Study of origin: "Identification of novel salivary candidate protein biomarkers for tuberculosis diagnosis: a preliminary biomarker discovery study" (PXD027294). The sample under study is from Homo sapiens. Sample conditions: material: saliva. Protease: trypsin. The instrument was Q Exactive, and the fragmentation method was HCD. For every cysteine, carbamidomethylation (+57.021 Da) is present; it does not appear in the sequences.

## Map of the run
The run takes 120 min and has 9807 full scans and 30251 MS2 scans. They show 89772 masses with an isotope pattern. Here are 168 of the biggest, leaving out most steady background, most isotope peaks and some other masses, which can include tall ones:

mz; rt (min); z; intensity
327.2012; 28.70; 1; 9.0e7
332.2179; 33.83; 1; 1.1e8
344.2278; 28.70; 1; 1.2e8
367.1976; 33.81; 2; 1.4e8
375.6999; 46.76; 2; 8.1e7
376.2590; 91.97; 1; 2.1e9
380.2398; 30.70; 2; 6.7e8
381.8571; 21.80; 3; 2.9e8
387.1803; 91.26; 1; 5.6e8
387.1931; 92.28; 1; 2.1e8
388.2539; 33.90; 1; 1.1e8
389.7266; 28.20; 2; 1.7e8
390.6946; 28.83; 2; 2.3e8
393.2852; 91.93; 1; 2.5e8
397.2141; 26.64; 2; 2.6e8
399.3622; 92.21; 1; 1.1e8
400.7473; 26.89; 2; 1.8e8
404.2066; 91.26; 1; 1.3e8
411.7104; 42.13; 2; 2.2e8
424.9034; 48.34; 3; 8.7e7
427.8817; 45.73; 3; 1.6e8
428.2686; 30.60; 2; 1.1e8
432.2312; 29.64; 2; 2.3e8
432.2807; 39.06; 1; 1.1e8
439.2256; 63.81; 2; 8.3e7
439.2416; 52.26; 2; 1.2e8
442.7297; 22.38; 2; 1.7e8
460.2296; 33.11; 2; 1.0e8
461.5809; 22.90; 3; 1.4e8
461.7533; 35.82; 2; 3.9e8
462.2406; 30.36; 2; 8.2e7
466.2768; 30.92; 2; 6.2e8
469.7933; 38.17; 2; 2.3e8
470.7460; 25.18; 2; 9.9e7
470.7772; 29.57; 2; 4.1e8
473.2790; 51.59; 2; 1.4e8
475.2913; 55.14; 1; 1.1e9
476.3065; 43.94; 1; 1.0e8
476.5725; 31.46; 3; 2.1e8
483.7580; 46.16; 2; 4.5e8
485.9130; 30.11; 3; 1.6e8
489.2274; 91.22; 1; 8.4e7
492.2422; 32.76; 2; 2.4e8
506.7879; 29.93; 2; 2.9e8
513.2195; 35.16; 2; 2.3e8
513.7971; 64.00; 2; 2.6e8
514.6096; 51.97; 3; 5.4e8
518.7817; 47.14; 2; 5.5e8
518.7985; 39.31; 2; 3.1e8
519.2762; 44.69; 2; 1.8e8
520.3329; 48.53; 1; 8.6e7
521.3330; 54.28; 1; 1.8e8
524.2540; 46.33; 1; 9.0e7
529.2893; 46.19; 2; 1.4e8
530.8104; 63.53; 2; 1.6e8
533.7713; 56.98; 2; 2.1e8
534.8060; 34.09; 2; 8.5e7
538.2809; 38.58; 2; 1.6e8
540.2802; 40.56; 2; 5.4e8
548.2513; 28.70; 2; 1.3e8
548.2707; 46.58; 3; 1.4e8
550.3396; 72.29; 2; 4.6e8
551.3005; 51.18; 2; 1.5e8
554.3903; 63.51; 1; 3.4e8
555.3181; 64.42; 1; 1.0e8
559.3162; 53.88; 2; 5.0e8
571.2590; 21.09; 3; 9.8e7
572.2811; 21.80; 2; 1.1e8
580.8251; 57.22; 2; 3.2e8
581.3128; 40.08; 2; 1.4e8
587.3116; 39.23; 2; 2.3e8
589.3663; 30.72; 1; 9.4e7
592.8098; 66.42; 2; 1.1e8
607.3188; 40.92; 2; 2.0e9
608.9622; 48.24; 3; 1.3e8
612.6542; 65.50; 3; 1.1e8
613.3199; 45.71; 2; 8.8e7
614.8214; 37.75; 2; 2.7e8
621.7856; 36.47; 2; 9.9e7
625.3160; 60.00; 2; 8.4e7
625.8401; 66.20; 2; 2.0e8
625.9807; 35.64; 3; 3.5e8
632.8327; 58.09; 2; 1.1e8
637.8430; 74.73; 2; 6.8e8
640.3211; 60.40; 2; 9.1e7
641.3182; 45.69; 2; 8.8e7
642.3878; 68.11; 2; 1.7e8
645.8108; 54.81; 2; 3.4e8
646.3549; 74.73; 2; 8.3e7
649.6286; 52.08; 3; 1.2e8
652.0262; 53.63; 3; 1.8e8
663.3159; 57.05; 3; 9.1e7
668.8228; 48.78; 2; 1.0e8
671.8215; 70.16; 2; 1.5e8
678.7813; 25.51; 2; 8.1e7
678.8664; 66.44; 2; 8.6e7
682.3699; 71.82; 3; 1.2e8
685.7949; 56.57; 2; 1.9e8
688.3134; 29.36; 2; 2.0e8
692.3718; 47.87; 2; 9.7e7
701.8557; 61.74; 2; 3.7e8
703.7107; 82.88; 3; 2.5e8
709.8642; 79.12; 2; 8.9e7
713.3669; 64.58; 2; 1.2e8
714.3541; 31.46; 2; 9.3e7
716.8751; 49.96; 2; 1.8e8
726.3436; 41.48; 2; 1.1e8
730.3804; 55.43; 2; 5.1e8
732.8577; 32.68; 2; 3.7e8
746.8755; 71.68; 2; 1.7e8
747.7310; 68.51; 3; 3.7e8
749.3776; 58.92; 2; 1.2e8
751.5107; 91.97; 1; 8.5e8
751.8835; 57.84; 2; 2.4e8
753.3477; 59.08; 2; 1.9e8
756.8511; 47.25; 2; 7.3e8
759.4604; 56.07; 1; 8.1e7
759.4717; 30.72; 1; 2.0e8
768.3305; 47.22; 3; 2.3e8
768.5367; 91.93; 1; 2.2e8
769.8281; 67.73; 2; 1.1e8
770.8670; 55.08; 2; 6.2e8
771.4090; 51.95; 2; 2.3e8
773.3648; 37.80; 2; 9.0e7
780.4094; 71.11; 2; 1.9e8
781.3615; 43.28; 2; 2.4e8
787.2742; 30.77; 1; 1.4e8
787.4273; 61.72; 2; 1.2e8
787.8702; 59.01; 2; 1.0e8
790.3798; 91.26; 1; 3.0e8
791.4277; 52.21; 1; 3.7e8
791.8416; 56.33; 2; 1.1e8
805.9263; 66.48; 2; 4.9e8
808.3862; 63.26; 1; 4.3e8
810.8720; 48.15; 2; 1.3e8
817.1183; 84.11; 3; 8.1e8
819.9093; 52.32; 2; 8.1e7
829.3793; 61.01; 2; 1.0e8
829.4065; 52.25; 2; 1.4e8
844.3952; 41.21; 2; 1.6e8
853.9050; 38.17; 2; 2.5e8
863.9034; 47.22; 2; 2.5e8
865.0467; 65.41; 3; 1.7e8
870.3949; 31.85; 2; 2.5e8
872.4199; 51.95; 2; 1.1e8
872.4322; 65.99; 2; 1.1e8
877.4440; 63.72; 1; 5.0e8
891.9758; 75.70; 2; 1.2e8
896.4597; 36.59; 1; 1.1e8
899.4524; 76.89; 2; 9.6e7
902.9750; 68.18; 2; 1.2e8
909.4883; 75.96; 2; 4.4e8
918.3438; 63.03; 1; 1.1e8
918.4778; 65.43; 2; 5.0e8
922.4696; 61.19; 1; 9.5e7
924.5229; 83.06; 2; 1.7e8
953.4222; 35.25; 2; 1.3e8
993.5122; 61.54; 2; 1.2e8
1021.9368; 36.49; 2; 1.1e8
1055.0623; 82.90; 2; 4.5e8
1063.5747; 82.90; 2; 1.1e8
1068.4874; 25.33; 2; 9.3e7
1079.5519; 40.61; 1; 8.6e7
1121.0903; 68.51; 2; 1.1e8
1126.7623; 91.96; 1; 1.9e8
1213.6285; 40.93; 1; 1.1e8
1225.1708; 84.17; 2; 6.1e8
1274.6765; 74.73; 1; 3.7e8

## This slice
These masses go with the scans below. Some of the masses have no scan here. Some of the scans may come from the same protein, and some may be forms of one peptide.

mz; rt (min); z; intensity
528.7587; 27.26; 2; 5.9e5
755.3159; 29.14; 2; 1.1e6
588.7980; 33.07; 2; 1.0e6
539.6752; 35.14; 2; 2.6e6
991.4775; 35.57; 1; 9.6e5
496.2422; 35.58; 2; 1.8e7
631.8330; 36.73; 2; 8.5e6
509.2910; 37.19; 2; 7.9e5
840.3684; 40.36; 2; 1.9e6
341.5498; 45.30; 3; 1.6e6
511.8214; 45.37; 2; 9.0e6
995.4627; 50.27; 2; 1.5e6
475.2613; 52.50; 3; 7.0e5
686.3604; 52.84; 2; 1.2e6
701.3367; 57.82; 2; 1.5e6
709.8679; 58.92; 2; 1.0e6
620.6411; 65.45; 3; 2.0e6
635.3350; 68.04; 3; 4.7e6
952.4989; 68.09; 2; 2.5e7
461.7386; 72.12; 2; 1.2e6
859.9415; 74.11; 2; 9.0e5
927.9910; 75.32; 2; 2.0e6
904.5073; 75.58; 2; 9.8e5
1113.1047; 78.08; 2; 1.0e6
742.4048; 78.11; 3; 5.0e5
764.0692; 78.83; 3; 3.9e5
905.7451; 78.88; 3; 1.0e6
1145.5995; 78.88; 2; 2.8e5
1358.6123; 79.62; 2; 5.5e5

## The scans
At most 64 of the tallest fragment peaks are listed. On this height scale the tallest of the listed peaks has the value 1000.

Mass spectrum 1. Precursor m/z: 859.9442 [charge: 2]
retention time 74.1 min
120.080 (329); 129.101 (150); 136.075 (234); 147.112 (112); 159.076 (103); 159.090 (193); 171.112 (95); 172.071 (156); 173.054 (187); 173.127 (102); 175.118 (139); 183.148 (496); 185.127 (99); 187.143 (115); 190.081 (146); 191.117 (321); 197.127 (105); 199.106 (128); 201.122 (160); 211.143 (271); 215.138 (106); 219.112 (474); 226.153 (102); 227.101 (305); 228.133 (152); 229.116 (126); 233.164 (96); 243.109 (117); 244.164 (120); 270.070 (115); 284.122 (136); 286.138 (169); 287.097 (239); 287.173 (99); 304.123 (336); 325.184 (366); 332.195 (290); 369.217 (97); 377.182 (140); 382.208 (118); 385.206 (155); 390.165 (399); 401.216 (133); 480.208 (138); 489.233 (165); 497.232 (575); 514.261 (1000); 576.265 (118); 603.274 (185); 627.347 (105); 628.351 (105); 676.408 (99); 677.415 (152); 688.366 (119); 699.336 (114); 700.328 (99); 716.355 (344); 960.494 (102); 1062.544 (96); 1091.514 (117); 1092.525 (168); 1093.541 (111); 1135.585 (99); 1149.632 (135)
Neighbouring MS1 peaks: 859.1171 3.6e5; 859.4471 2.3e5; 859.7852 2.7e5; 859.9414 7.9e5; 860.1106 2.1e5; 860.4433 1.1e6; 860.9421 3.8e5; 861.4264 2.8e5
Leading candidate: AFLASPEYVNLPINGN (confidence 0.85)
Protein: Glutathione S-transferase P (GSTP1, P09211)
Assigned peaks: 514.261 is y(5); 497.232 is y(5)-NH3; 219.112 is b(2); 390.165 is PEY internal; 325.184 is NLP internal; 716.355 is b(7); 304.123 is y(3); 120.080 is immonium F; 191.117 is a(2); 332.195 is b(3); 287.097 is y(3)-NH3; 136.075 is immonium Y; 173.054 is y(2)-NH3; 603.274 is PEYVN internal; 1092.525 is b(10); 489.233 is PEYV internal; 172.071 is y(2)-H2O; 190.081 is y(2); 377.182 is YVN internal; 688.366 is a(7); 382.208 is PING internal; 627.347 is y(6)

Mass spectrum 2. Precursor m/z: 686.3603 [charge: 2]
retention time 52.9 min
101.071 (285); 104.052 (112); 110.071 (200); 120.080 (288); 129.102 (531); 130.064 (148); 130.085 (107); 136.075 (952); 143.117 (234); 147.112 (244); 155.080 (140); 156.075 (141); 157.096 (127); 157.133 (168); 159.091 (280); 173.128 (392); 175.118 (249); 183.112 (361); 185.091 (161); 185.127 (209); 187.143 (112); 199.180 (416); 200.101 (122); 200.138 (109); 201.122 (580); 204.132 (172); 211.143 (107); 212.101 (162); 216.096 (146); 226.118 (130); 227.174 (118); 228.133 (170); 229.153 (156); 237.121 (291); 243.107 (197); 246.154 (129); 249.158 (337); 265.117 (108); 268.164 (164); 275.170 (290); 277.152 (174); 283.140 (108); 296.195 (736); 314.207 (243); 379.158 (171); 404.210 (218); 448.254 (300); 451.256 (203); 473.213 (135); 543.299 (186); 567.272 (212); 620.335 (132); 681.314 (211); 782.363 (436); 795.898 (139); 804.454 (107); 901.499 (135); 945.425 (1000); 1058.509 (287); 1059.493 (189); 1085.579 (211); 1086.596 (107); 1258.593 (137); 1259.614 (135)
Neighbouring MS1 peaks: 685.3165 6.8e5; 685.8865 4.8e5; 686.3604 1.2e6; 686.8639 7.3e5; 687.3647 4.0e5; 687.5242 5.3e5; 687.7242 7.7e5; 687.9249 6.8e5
Leading candidate: ISLIYTNYEAGK (confidence 0.99)
Protein: Glutathione S-transferase P (GSTP1, P09211)
Assigned peaks: 945.425 is y(8); 136.075 is immonium Y; 296.195 is b(3)-H2O; 201.122 is b(2); 129.102 is y(1)-H2O; 782.363 is y(7); 199.180 is LI-CO internal; 173.128 is a(2); 183.112 is b(2)-H2O; 249.158 is IY-CO internal; 237.121 is YT-CO internal; 275.170 is y(3); 1058.509 is y(9); 147.112 is y(1); 314.207 is b(3); 404.210 is y(4); 567.272 is y(5); 681.314 is y(6); 277.152 is IY internal; 204.132 is y(2); 379.158 is YTN internal; 216.096 is TN internal; 473.213 is y(8)(2+); 227.174 is LI internal; 265.117 is YT internal; 130.085 is y(1)-NH3

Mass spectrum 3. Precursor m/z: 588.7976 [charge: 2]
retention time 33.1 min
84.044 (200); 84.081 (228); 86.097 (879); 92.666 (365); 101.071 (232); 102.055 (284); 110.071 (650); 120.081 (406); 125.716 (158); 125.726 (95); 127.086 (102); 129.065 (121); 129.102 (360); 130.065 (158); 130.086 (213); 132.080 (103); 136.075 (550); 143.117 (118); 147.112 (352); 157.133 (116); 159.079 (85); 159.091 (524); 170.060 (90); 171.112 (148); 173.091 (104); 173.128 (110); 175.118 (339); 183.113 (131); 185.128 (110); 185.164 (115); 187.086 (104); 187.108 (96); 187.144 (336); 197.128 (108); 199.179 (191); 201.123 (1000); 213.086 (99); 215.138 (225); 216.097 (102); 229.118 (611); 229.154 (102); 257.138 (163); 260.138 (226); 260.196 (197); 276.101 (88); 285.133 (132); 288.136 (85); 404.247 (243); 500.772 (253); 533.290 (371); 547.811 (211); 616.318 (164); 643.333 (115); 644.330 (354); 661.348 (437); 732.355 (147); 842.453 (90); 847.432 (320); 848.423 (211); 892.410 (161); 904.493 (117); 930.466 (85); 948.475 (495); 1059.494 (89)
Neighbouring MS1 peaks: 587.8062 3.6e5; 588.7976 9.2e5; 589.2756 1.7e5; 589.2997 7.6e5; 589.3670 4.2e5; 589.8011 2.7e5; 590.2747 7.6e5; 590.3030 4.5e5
Leading candidate: VETWQEGSLK (confidence 0.99)
Protein: Glutathione S-transferase P (GSTP1, P09211)
Assigned peaks: 201.123 is a(2); 86.097 is immonium L/I; 229.118 is b(2); 159.091 is immonium W; 948.475 is y(8); 661.348 is y(6); 533.290 is y(5); 129.102 is y(1)-H2O; 147.112 is y(1); 847.432 is y(7); 102.055 is immonium E; 404.247 is y(4); 101.071 is immonium Q; 84.081 is immonium K-NH3; 260.138 is TW-CO internal; 130.086 is y(1)-NH3; 84.044 is immonium E-H2O; 260.196 is y(2); 643.333 is y(6)-H2O; 930.466 is y(8)-H2O; 288.136 is TW internal

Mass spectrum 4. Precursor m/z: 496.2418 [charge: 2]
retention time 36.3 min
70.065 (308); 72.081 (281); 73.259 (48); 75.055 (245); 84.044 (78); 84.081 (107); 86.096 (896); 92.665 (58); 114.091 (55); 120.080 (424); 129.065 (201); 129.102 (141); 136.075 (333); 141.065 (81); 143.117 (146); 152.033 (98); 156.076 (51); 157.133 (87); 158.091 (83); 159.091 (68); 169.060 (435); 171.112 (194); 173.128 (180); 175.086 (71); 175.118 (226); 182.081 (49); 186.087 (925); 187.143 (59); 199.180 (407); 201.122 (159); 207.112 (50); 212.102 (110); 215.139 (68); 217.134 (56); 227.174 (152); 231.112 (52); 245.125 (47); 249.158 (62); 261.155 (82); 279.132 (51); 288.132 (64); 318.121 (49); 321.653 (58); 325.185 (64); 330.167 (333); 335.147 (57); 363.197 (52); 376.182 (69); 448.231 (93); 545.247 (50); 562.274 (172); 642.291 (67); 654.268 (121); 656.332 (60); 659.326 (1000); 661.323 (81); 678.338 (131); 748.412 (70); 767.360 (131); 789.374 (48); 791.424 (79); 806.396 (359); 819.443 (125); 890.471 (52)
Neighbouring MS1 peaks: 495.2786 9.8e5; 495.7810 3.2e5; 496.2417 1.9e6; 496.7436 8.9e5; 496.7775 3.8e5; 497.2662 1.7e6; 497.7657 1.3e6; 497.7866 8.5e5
Leading candidate: GQFPNLCR (confidence 0.99)
Protein: Lactotransferrin (LTF, P02788)
Assigned peaks: 659.326 is y(5); 186.087 is b(2); 86.096 is immonium L/I; 169.060 is b(2)-NH3; 120.080 is immonium F; 806.396 is y(6); 330.167 is y(5)(2+); 70.065 is immonium P; 175.118 is y(1); 562.274 is y(4); 212.102 is PN internal; 448.231 is y(3); 158.091 is a(2); 84.044 is immonium Q-NH3; 325.185 is PNL internal; 321.653 is y(5)-NH3(2+); 335.147 is y(2); 217.134 is FP-CO internal; 545.247 is y(4)-NH3; 318.121 is y(2)-NH3; 789.374 is y(6)-NH3; 245.125 is FP internal

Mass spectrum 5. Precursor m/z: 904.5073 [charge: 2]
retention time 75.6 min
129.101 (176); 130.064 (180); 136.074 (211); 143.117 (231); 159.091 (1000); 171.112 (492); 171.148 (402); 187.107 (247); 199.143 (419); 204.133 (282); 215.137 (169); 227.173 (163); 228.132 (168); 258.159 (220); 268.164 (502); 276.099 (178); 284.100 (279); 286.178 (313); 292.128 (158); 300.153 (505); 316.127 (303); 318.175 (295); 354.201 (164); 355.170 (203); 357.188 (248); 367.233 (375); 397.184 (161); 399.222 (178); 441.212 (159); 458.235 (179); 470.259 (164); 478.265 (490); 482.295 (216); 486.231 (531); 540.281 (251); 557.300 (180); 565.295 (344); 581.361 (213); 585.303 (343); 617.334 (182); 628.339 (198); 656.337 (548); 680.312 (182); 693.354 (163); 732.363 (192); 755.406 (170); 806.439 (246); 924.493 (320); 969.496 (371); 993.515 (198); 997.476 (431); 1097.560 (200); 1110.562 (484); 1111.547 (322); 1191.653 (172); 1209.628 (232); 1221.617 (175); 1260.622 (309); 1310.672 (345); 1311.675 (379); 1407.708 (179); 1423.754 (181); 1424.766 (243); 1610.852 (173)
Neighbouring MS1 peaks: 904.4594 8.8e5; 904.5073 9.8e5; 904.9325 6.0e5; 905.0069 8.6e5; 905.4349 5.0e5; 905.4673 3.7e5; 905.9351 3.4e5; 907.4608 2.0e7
Leading candidate: VVSVLTVLHQDWLNGK (confidence 0.99)
Protein: Immunoglobulin gamma-1 heavy chain (P0DOX5) (or a close relative)
Assigned peaks: 159.091 is immonium W; 268.164 is b(3)-H2O; 1110.562 is y(9); 997.476 is y(8); 199.143 is b(2); 171.148 is a(2); 1311.675 is y(11) iso1; 367.233 is b(4)-H2O; 1310.672 is y(11); 286.178 is b(3); 318.175 is y(3); 204.133 is y(2); 187.107 is y(2)-NH3; 1424.766 is y(12) iso1; 1209.628 is y(10); 581.361 is b(6)-H2O; 732.363 is y(6); 617.334 is y(5); 1423.754 is y(12); 129.101 is y(1)-H2O; 1191.653 is b(11)

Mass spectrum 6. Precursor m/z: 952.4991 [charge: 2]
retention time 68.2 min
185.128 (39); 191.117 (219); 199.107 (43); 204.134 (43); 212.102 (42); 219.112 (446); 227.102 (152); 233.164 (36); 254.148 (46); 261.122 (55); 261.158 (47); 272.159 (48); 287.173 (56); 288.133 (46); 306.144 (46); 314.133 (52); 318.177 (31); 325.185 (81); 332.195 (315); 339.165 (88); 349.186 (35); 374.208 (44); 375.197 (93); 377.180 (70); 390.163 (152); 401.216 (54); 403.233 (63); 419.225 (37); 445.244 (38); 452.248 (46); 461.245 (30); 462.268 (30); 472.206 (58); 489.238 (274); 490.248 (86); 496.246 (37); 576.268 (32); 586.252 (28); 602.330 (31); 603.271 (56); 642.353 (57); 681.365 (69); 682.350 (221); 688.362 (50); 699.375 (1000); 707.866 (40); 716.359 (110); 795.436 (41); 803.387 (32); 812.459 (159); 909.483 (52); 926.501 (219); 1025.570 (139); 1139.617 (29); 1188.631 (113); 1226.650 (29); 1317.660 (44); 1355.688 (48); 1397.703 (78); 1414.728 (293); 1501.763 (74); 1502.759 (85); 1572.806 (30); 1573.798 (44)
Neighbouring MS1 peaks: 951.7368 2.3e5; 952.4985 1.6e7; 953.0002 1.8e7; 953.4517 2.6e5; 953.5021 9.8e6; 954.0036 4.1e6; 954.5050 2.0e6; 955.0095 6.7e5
Relative to scan 1, the neutral mass is about 185.11 Da heavier. Recurring here: scan 1's b(2), b(3) and b(7). Moved by the same mass: scan 1's y(2) to 375.197 (y(4) here), y(3) to 489.238 (y(5) here), y(5) to 699.375 (y(7) here), y(6) to 812.459 (y(8) here).
Leading candidate: AFLASPEYVNLPINGNGK (confidence 0.99)
Protein: Glutathione S-transferase P (GSTP1, P09211)
Assigned peaks: 699.375 is y(7); 219.112 is b(2); 332.195 is b(3); 1414.728 is y(13); 489.238 is y(5); 682.350 is y(7)-NH3; 926.501 is y(9); 191.117 is a(2); 812.459 is y(8); 390.163 is PEY internal; 227.102 is PE internal; 1025.570 is y(10); 1188.631 is y(11); 716.359 is b(7); 375.197 is y(4); 1502.759 is y(14) iso1; 325.185 is NLP internal; 1397.703 is y(13)-NH3; 1501.763 is y(14); 377.180 is YVN internal; 403.233 is b(4); 314.133 is SPE internal; 909.483 is y(9)-NH3; 688.362 is a(7); 272.159 is LAS internal; 261.158 is FL internal; 254.148 is LAS-H2O internal; 1573.798 is y(15) iso1; 199.107 is PE-CO internal; 204.134 is y(2); 795.436 is y(8)-NH3; 707.866 is y(13)(2+); 185.128 is LA internal; 419.225 is FLAS internal; 496.246 is PINGN internal; 233.164 is FL-CO internal; 318.177 is y(3); 1572.806 is y(15)

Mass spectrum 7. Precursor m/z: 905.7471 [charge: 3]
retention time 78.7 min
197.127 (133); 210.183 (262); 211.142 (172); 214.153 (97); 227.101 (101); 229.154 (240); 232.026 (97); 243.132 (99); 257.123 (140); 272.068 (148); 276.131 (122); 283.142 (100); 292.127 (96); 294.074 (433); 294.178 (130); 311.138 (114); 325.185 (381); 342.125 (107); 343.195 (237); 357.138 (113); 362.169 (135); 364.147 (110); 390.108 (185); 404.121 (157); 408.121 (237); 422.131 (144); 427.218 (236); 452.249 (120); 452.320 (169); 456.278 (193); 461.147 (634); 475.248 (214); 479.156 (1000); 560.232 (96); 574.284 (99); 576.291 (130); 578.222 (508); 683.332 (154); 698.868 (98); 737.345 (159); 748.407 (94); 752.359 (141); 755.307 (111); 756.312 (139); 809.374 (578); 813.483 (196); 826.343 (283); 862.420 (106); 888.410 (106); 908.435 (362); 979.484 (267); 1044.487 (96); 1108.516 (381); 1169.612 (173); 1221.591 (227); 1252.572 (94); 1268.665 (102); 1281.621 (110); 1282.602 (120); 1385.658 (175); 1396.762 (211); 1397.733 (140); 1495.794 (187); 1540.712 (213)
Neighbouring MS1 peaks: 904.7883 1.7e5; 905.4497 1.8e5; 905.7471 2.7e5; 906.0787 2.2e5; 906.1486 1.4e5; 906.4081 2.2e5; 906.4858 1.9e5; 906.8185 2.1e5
Leading candidate: LTQLPENGGWNAPITDFYFQQCD as its M+1 isotope (confidence 0.55)
Protein: Interleukin-36 receptor antagonist protein (IL36RN, Q9UBH0), if the peptide is right
Assigned peaks: 294.074 is y(2); 325.185 is b(3)-H2O; 343.195 is b(3); 456.278 is b(4); 404.121 is y(3)-H2O; 422.131 is y(3); 197.127 is b(2)-H2O; 1281.621 is b(12)

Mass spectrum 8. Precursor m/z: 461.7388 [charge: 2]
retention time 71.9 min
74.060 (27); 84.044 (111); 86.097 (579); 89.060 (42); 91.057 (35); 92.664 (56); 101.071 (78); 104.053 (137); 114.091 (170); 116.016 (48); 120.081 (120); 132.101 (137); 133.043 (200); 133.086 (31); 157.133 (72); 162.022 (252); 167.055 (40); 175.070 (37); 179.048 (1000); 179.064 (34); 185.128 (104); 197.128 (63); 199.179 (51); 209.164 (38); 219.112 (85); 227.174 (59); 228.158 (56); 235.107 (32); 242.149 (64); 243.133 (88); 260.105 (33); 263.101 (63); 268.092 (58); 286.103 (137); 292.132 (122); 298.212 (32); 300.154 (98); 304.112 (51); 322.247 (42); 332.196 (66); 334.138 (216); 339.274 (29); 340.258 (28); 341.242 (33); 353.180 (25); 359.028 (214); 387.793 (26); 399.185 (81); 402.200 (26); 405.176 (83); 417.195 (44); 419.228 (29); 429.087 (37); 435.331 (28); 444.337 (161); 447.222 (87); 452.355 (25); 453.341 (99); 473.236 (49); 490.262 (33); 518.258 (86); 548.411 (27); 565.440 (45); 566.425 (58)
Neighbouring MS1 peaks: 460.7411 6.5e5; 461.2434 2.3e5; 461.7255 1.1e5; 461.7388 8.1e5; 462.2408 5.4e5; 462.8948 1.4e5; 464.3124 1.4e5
Leading candidate: LADFALLC (confidence 0.98)
Protein: Lactotransferrin (LTF, P02788)
Assigned peaks: 179.048 is y(1); 86.097 is immonium L/I; 334.138 is ADF internal; 133.043 is immonium C(cam); 292.132 is y(2); 120.081 is immonium F; 185.128 is b(2); 300.154 is b(3); 447.222 is b(4); 518.258 is b(5); 405.176 is ADFA internal; 157.133 is a(2); 332.196 is FAL internal; 490.262 is a(5); 298.212 is ALL internal; 419.228 is a(4)

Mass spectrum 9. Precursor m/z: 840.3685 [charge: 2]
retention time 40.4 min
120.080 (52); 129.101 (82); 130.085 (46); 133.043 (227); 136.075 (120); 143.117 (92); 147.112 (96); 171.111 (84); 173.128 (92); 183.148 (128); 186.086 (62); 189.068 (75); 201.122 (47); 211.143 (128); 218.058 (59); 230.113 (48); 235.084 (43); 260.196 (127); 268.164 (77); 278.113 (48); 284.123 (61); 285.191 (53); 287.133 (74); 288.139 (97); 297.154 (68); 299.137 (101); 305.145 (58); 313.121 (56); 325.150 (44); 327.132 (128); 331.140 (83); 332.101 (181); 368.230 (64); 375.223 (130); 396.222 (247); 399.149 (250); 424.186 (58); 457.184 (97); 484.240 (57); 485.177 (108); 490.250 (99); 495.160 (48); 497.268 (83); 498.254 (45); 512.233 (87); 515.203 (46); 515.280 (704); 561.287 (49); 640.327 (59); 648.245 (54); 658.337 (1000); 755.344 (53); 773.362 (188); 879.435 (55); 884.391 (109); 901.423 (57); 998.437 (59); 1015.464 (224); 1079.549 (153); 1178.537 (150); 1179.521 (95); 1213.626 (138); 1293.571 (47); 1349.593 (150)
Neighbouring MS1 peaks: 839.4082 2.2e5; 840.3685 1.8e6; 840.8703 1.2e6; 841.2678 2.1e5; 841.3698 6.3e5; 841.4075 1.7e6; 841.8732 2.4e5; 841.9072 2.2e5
Leading candidate: GLCGNYNQDPADDLK (confidence 0.99)
Protein: IgGFc-binding protein (FCGBP, Q9Y6R7)
Assigned peaks: 658.337 is y(6); 399.149 is DPAD internal; 133.043 is immonium C(cam); 1015.464 is y(9); 773.362 is y(7); 332.101 is CGN internal; 1178.537 is y(10); 1349.593 is y(12); 375.223 is y(3); 260.196 is y(2); 136.075 is immonium Y; 884.391 is y(8)-NH3; 485.177 is b(5)-NH3; 490.250 is y(4); 147.112 is y(1); 143.117 is a(2); 512.233 is PADDL internal; 171.111 is b(2); 331.140 is b(3); 129.101 is y(1)-H2O; 284.123 is DPA internal; 218.058 is CG internal; 640.327 is y(6)-H2O; 998.437 is y(9)-NH3; 901.423 is y(8); 648.245 is b(6)-NH3; 755.344 is y(7)-H2O; 561.287 is y(5); 495.160 is CGNY internal; 278.113 is NY internal; 130.085 is y(1)-NH3

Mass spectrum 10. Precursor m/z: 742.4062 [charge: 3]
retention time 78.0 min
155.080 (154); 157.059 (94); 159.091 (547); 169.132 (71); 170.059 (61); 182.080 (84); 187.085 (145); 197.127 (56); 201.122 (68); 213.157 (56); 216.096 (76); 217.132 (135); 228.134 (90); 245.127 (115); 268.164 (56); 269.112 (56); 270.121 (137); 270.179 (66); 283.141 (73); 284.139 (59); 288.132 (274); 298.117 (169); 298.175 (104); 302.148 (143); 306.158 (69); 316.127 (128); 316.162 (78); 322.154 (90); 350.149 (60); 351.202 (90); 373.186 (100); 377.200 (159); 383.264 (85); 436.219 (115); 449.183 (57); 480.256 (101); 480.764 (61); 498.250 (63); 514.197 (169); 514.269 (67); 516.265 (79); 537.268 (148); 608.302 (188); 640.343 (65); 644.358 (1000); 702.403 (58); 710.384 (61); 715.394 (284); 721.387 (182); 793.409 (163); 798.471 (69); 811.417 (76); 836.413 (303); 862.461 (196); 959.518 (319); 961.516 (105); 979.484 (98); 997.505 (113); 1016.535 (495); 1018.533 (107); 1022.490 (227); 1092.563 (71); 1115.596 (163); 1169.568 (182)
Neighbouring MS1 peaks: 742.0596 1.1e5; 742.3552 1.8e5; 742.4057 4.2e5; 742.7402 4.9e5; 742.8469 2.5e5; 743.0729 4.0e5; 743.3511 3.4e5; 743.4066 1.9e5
Leading candidate: VAQNTPVTWLVGPFAPGITEK (confidence 0.99)
Protein: Perilipin-3 (PLIN3, O60664)
Assigned peaks: 644.358 is y(6); 159.091 is immonium W; 1016.535 is y(10); 959.518 is y(9); 715.394 is y(7); 288.132 is TW internal; 862.461 is y(8); 1115.596 is y(11); 793.409 is b(8)-H2O; 377.200 is y(3); 155.080 is GP internal; 302.148 is GPF internal; 270.121 is TW-H2O internal; 217.132 is PF-CO internal; 245.127 is PF internal; 997.505 is b(9); 298.175 is TPV internal; 480.256 is y(9)(2+); 373.186 is GPFA internal; 979.484 is b(9)-H2O; 316.162 is PFA internal; 216.096 is NT internal; 811.417 is b(8); 1092.563 is b(10)-H2O; 169.132 is PV-CO internal; 201.122 is VT internal; 514.269 is b(5); 270.179 is LVG internal; 498.250 is PGITE internal; 710.384 is b(7); 268.164 is PGI internal; 213.157 is LV internal; 197.127 is PV internal

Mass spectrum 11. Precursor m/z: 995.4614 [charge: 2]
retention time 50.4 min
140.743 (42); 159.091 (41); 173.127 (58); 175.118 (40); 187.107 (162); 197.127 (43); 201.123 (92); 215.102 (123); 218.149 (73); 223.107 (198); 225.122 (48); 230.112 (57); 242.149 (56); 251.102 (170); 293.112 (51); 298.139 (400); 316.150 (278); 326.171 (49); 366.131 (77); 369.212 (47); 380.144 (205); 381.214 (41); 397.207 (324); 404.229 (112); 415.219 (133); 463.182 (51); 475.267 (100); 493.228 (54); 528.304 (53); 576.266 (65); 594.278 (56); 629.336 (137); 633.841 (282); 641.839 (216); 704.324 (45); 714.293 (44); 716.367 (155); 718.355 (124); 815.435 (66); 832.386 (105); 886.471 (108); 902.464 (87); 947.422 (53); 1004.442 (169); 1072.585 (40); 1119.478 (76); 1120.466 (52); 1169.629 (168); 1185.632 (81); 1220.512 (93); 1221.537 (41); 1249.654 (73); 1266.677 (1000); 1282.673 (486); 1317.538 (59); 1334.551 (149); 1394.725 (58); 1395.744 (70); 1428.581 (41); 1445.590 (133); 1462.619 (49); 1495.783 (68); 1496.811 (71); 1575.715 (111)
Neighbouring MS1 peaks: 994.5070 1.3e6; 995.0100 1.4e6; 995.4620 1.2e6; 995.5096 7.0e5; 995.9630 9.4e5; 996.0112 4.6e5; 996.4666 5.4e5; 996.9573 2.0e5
Leading candidate: DVTVLQNTDGN(deam)NNEAWAK (confidence 0.70); alternatively DVTVLQNTDGNN(deam)NEAWAK (confidence 0.25)
The site of the modification is ambiguous.
Protein: Lactotransferrin (LTF, P02788)
Assigned peaks, assuming the first: 298.139 is b(3)-H2O; 397.207 is b(4)-H2O; 316.150 is b(3); 1004.442 is y(9); 187.107 is a(2); 1334.551 is y(12); 415.219 is b(4); 1445.590 is y(13)-NH3; 718.355 is y(6); 215.102 is b(2); 404.229 is y(3); 1575.715 is y(14); 832.386 is y(7); 475.267 is y(4); 1220.512 is y(11); 201.123 is y(2)-NH3; 1119.478 is y(10); 218.149 is y(2); 1317.538 is y(12)-NH3; 528.304 is b(5); 947.422 is y(8); 1462.619 is y(13); 159.091 is immonium W

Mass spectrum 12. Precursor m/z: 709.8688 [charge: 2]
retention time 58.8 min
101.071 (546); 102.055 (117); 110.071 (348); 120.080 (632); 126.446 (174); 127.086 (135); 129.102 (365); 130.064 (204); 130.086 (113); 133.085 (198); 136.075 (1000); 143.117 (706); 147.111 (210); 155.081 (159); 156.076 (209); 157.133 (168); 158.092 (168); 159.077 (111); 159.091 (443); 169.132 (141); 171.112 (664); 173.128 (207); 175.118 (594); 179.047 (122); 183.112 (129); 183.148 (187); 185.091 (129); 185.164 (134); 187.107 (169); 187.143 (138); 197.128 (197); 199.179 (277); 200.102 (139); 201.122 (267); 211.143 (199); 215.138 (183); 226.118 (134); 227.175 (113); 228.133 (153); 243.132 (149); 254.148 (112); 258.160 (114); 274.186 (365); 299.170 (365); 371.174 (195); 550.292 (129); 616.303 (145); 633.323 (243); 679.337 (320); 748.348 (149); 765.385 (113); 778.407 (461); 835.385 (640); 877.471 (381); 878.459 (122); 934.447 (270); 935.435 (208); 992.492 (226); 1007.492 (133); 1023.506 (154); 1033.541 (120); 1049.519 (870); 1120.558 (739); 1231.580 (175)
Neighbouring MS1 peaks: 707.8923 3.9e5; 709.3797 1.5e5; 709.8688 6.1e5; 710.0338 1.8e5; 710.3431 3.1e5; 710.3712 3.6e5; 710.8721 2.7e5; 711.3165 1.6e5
Leading candidate: GLQAGDVVEFEVR (confidence 0.99)
Protein: IgGFc-binding protein (FCGBP, Q9Y6R7)
Assigned peaks: 1049.519 is y(9); 1120.558 is y(10); 143.117 is a(2); 171.112 is b(2); 120.080 is immonium F; 175.118 is y(1); 101.071 is immonium Q; 778.407 is y(6); 877.471 is y(7); 299.170 is b(3); 274.186 is y(2); 679.337 is y(5); 992.492 is y(8); 1231.580 is y(11)-NH3; 158.092 is y(1)-NH3; 616.303 is y(11)-NH3(2+); 200.102 is QA internal; 550.292 is y(4); 102.055 is immonium E

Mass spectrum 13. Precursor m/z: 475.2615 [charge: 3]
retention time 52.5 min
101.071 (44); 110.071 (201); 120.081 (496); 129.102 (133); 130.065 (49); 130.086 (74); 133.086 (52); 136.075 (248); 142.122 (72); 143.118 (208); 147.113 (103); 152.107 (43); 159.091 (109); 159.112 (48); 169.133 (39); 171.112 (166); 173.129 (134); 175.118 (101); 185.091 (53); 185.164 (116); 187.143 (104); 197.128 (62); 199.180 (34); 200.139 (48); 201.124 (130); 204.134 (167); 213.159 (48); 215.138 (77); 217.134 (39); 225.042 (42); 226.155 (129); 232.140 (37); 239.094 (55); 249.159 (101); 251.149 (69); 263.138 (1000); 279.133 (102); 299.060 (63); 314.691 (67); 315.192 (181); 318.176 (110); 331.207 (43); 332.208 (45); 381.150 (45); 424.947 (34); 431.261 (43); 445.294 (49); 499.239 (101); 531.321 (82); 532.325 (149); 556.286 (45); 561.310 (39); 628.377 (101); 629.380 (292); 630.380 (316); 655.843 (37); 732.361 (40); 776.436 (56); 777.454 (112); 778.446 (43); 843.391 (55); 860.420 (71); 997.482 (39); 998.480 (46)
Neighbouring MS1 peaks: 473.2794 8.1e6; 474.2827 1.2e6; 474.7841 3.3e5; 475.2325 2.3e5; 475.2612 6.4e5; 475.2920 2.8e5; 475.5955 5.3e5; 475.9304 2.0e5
Against scan 5, the neutral mass is about 384.24 Da lighter. Shared peaks include scan 5's y(2), y(3), y(6) and y(8).
Leading candidate: LTVLHQDWLNGK (confidence 0.99)
Protein: Immunoglobulin gamma-1 heavy chain (P0DOX5) (or a close relative)
Assigned peaks: 110.071 is immonium H; 204.134 is y(2); 129.102 is y(1)-H2O; 318.176 is y(3); 159.091 is immonium W; 187.143 is a(2); 147.113 is y(1); 499.239 is y(8)(2+); 215.138 is b(2); 130.086 is y(1)-NH3; 860.420 is y(7); 197.128 is b(2)-H2O; 843.391 is y(7)-NH3; 998.480 is y(8) iso1; 101.071 is immonium Q; 431.261 is y(4); 732.361 is y(6); 997.482 is y(8); 655.843 is y(11)(2+)

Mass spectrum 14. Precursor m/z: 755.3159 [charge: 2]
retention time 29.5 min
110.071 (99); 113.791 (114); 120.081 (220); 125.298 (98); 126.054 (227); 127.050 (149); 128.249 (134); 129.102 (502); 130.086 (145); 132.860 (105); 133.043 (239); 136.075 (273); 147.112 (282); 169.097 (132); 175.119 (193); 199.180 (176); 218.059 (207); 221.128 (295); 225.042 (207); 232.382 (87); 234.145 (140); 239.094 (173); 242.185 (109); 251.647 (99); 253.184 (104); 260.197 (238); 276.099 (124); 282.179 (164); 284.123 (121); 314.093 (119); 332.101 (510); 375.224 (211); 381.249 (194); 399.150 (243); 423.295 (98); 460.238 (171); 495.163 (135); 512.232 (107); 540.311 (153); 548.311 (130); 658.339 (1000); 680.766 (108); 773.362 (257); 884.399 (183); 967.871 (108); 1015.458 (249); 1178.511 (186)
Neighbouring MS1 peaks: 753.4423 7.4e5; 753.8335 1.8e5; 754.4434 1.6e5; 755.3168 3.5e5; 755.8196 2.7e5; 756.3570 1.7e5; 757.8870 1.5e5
Against scan 9, this peptide measures about 170.11 Da lighter. Recurring here: scan 9's y(1), y(2), y(3), y(6), y(7), y(9) and y(10).
Leading candidate: CGNYNQDPADDLK (confidence 0.99)
Protein: IgGFc-binding protein (FCGBP, Q9Y6R7)
Assigned peaks: 658.339 is y(6); 332.101 is b(3); 129.102 is y(1)-H2O; 147.112 is y(1); 136.075 is immonium Y; 773.362 is y(7); 1015.458 is y(9); 399.150 is DPAD internal; 133.043 is a(1); 260.197 is y(2); 375.224 is y(3); 218.059 is b(2); 1178.511 is y(10); 884.399 is y(8)-NH3; 130.086 is y(1)-NH3; 495.163 is b(4); 169.097 is PA internal; 284.123 is DPA internal; 314.093 is b(3)-H2O; 242.185 is y(2)-H2O; 512.232 is PADDL internal

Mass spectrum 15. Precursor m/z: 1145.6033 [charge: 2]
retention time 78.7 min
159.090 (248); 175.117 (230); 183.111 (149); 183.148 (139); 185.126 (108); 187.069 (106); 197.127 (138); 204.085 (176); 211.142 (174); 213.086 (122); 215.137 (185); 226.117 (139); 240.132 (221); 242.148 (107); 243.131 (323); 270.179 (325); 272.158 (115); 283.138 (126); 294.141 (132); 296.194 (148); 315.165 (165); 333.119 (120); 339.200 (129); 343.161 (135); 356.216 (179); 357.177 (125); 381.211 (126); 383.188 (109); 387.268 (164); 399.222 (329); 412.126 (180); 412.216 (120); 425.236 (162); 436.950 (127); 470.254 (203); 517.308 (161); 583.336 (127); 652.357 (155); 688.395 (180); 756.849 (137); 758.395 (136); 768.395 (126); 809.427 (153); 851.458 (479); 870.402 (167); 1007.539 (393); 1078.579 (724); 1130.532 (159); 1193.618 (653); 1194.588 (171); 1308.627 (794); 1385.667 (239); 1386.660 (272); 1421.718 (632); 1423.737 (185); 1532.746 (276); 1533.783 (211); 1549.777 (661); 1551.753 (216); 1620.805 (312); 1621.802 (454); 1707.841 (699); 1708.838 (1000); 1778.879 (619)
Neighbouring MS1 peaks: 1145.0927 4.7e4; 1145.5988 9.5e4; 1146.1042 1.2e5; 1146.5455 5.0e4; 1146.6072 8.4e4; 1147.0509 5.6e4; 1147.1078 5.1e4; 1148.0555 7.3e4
Leading candidate: GVLELASAQLDDAGVYTAEVIR (confidence 0.99)
Protein: V-set and immunoglobulin domain-containing protein 10-like (VSIG10L, Q86VR7)
Assigned peaks: 1708.838 is y(16) iso1; 1308.627 is y(12); 1078.579 is y(10); 1707.841 is y(16); 1549.777 is y(14); 1193.618 is y(11); 1421.718 is y(13); 1778.879 is y(17); 851.458 is y(7); 1621.802 is y(15) iso1; 1007.539 is y(9); 399.222 is b(4); 270.179 is b(3); 243.131 is LE internal; 1620.805 is y(15); 1532.746 is y(14)-NH3; 175.117 is y(1); 215.137 is LE-CO internal; 688.395 is y(6); 356.216 is LEL internal; 1194.588 is b(12)-H2O; 387.268 is y(3); 652.357 is b(7)-H2O; 343.161 is DAGV internal; 583.336 is b(6); 381.211 is b(4)-H2O; 357.177 is QLD internal; 272.158 is LAS internal; 185.126 is LA internal; 242.148 is QL internal; 187.069 is DA internal

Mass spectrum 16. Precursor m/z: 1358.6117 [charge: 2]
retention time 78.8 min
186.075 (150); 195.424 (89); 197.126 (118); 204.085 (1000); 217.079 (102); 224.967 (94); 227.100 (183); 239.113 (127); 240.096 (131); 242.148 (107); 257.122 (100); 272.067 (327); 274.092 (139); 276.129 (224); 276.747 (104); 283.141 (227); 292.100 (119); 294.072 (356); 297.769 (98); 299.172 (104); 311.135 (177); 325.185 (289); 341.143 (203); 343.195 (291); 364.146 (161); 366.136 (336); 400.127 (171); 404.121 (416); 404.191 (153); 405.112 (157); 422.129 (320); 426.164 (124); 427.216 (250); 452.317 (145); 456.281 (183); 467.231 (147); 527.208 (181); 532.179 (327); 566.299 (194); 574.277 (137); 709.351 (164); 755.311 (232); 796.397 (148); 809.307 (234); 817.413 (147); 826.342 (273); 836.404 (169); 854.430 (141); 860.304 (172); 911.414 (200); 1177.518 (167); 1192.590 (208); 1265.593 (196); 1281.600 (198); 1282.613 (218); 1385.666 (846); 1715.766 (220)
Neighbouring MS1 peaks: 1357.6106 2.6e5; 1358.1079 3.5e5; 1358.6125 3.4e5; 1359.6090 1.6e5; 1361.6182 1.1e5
Leading candidate: LTQLPENGGWNAPITDFYFQQCD as its M+2 isotope (confidence 0.40); alternatively LTQLPENGGWN(deam)APITDFYFQQCD as its M+1 isotope (confidence 0.10); alternatively LTQLPEN(deam)GGWNAPITDFYFQQCD as its M+1 isotope (confidence 0.10)
A deamidated peptide is hard to tell from a heavier isotope of the unmodified one.
Protein: Interleukin-36 receptor antagonist protein (IL36RN, Q9UBH0), if the peptide is right
Assigned peaks, assuming the first: 404.121 is y(3)-H2O; 294.072 is y(2); 532.179 is y(4)-H2O; 422.129 is y(3); 343.195 is b(3); 325.185 is b(3)-H2O; 427.216 is PITD internal; 1282.613 is b(12) iso1; 1192.590 is b(11)-H2O; 341.143 is PEN internal; 1281.600 is b(12); 456.281 is b(4); 527.208 is TDFY internal; 860.304 is y(6); 836.404 is b(8)-NH3; 364.146 is TDF internal; 405.112 is y(3)-NH3; 404.191 is FQQ internal; 796.397 is b(7); 574.277 is PITDF internal; 426.164 is DFY internal; 197.126 is b(2)-H2O

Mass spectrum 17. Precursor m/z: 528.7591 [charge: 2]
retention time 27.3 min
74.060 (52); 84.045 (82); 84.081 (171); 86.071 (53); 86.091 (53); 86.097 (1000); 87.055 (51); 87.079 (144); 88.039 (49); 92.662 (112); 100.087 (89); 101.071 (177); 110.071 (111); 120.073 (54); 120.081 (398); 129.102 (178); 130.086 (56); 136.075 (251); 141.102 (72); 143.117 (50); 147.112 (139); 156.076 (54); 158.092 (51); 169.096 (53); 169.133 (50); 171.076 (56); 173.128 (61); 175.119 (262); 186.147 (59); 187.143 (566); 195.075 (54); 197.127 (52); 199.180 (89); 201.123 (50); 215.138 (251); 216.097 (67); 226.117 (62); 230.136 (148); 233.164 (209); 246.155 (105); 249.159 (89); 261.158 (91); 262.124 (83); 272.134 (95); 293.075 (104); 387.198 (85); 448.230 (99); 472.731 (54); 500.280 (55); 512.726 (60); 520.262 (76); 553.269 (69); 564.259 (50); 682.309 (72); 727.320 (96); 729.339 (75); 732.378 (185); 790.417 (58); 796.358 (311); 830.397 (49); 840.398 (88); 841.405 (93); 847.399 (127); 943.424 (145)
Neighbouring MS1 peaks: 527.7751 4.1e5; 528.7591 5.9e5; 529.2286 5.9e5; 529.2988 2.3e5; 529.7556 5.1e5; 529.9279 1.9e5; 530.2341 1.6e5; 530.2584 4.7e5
Leading candidate: IFNESQYR (confidence 0.99)
Protein: Adapter SH3BGRL (SH3BGRL, O75368)
Assigned peaks: 86.097 is immonium L/I; 120.081 is immonium F; 796.358 is y(6); 175.119 is y(1); 136.075 is immonium Y; 233.164 is a(2); 101.071 is immonium Q; 943.424 is y(7); 448.230 is y(3)-H2O; 261.158 is b(2); 84.045 is immonium E-H2O; 682.309 is y(5); 553.269 is y(4); 158.092 is y(1)-NH3; 87.055 is immonium N

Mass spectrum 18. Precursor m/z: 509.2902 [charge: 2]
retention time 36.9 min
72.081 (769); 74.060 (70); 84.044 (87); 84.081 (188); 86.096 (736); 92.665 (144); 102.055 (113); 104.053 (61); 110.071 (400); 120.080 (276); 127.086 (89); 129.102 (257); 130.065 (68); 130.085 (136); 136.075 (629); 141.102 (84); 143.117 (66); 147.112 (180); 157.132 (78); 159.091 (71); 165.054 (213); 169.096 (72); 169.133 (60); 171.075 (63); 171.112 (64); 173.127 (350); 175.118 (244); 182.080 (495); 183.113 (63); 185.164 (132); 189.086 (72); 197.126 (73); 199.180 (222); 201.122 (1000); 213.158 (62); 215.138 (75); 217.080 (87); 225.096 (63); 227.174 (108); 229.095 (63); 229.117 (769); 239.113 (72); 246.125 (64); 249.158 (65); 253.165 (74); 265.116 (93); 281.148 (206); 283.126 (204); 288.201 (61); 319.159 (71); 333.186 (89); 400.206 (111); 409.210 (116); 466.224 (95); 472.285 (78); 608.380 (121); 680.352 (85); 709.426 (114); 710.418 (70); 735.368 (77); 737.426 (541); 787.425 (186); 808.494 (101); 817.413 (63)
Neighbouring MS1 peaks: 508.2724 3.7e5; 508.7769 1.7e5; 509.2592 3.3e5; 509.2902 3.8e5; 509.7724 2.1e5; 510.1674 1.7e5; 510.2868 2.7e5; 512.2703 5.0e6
Leading candidate: LRPVAAEVY (confidence 0.40)
Protein: Lactotransferrin (LTF, P02788), if the peptide is right
Assigned peaks: 72.081 is immonium V; 86.096 is immonium L/I; 136.075 is immonium Y; 737.426 is b(7); 182.080 is y(1); 281.148 is y(2); 608.380 is b(6); 102.055 is immonium E; 84.044 is immonium E-H2O; 253.165 is b(2)-NH3

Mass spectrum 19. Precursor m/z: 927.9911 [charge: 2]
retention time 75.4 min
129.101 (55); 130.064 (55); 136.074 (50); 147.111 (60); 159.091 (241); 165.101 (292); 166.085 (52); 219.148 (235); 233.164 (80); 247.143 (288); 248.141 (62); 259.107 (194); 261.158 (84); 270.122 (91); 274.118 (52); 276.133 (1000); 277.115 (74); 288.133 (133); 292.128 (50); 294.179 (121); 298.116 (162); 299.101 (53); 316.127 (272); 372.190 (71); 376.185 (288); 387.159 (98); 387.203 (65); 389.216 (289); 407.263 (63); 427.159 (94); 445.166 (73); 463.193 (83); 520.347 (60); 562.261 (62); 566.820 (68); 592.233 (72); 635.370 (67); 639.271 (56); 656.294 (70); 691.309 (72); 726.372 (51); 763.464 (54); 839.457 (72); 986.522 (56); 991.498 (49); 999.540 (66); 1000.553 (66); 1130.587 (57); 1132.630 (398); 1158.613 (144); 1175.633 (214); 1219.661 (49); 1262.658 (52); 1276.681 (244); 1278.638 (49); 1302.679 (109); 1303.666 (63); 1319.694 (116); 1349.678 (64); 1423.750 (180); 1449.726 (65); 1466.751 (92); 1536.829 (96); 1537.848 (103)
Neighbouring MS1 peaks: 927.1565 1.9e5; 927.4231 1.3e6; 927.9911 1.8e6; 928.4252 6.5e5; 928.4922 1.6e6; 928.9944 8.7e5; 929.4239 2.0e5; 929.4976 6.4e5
Leading candidate: not identified

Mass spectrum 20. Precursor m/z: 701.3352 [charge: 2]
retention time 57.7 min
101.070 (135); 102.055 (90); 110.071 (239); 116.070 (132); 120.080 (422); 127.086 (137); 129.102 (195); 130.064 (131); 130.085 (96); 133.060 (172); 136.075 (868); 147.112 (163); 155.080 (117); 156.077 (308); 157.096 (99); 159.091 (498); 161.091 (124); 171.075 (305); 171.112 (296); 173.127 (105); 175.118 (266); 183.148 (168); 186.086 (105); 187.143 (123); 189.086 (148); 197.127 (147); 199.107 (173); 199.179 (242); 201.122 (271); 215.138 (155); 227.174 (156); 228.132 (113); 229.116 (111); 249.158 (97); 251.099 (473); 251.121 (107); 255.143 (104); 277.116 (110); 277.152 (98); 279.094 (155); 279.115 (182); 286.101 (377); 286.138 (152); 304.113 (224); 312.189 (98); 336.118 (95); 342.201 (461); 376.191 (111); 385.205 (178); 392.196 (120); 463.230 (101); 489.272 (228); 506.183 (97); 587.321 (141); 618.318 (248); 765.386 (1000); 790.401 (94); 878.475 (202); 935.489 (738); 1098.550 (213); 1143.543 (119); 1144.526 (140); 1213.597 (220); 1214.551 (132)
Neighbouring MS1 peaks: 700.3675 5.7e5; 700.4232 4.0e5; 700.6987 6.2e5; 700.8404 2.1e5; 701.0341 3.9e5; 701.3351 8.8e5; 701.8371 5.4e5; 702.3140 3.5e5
Leading candidate: STDYGIFQ(deam)INSR (confidence 0.99)
Protein: Lysozyme C (LYZ, P61626)
Assigned peaks: 765.386 is y(6); 136.075 is immonium Y; 935.489 is y(8); 251.099 is DY-CO internal; 120.080 is immonium F; 286.101 is b(3)-H2O; 171.075 is b(2)-H2O; 171.112 is GI internal; 175.118 is y(1); 618.318 is y(5); 489.272 is y(4); 304.113 is b(3); 1098.550 is y(9); 878.475 is y(7); 279.094 is DY internal; 189.086 is b(2); 161.091 is a(2); 228.132 is IN internal; 376.191 is y(3); 277.116 is FQ(deam) internal; 506.183 is b(5)-H2O; 336.118 is DYG internal

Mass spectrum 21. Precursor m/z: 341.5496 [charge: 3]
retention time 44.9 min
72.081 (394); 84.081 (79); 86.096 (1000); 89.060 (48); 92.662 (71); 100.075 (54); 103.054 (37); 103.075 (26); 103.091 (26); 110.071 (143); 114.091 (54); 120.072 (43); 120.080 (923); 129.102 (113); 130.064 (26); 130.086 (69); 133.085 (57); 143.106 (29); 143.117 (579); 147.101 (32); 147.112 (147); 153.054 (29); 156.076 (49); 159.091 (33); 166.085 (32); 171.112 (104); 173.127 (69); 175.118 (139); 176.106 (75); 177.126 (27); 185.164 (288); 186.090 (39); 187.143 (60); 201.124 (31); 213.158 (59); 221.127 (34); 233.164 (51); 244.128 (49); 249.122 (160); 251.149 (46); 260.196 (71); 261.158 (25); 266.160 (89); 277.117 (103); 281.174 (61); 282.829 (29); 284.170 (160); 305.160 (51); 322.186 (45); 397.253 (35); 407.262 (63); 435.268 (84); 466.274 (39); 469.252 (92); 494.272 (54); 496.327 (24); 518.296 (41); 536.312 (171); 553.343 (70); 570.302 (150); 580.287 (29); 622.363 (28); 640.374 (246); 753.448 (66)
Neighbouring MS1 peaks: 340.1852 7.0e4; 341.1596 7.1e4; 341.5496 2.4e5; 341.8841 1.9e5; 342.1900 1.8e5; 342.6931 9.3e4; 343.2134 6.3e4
Leading candidate: GLVLSGVLHK (confidence 0.99)
Protein: Serpin B3 (SERPINB3, P29508)
Assigned peaks: 86.096 is immonium L/I; 143.117 is a(2); 72.081 is immonium V; 185.164 is LV-CO internal; 640.374 is y(6); 536.312 is y(5)-NH3; 284.170 is y(2); 147.112 is y(1); 110.071 is immonium H; 129.102 is y(1)-H2O; 171.112 is b(2); 266.160 is y(2)-H2O; 84.081 is immonium K-NH3; 553.343 is y(5); 173.127 is LS-CO internal; 130.086 is y(1)-NH3; 213.158 is LV internal; 244.128 is SGV internal; 251.149 is LH internal; 397.253 is y(3); 201.124 is LS internal; 622.363 is y(6)-H2O; 496.327 is y(4)

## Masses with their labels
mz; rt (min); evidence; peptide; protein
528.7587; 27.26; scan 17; IFNESQYR; SH3BGRL
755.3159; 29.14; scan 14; CGNYNQDPADDLK; FCGBP
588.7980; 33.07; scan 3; VETWQEGSLK; GSTP1
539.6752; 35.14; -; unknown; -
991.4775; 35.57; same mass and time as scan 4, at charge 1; GQFPNLCR; LTF
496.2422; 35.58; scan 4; GQFPNLCR; LTF
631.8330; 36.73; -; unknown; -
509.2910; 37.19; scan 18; LRPVAAEVY (only a guess); LTF, if the peptide is right
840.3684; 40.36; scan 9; GLCGNYNQDPADDLK; FCGBP
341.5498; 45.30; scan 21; GLVLSGVLHK; SERPINB3
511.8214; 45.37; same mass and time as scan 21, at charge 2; GLVLSGVLHK; SERPINB3
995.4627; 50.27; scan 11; DVTVLQNTDGN(deam)NNEAWAK (site uncertain); LTF
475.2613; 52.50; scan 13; LTVLHQDWLNGK; Immunoglobulin gamma-1 heavy chain (P0DOX5) (or a close relative)
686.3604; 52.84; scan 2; ISLIYTNYEAGK; GSTP1
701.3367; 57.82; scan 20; STDYGIFQ(deam)INSR; LYZ
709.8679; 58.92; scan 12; GLQAGDVVEFEVR; FCGBP
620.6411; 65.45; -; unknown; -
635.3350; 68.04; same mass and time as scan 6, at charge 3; AFLASPEYVNLPINGNGK; GSTP1
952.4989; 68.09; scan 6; AFLASPEYVNLPINGNGK; GSTP1
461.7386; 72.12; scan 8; LADFALLC; LTF
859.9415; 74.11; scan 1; AFLASPEYVNLPINGN; GSTP1
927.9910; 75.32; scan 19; unknown; -
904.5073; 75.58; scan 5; VVSVLTVLHQDWLNGK; Immunoglobulin gamma-1 heavy chain (P0DOX5) (or a close relative)
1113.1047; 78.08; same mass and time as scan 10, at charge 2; VAQNTPVTWLVGPFAPGITEK; PLIN3
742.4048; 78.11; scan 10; VAQNTPVTWLVGPFAPGITEK; PLIN3
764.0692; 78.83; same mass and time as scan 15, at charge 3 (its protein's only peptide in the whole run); GVLELASAQLDDAGVYTAEVIR; VSIG10L (rests on one peptide)
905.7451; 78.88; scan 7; LTQLPENGGWNAPITDFYFQQCD as its M+1 isotope (uncertain); IL36RN, if the peptide is right
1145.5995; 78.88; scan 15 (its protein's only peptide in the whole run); GVLELASAQLDDAGVYTAEVIR; VSIG10L (rests on one peptide)
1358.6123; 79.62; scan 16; LTQLPENGGWNAPITDFYFQQCD as its M+2 isotope (only a guess); IL36RN, if the peptide is right

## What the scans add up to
- Scans 1, 2, 3 and 6: 4 peptides of Glutathione S-transferase P (GSTP1, P09211). These scans cover residues 36-45, 105-116 and 192-209 of its 210 residues.
- Scans 4, 8 and 11: 3 peptides of Lactotransferrin (LTF, P02788). These scans cover residues 183-190, 566-583 and 587-594 of its 710 residues. Scan 18 may belong here too.
- Scans 5 and 13: 2 peptides of Immunoglobulin gamma-1 heavy chain (P0DOX5). These scans cover residues 304-319 of its 449 residues. Each could also come from a close relative.
- Scans 9, 12 and 14: 3 peptides of IgGFc-binding protein (FCGBP, Q9Y6R7). These scans cover residues 288-300 and 2209-2223 of its 5405 residues.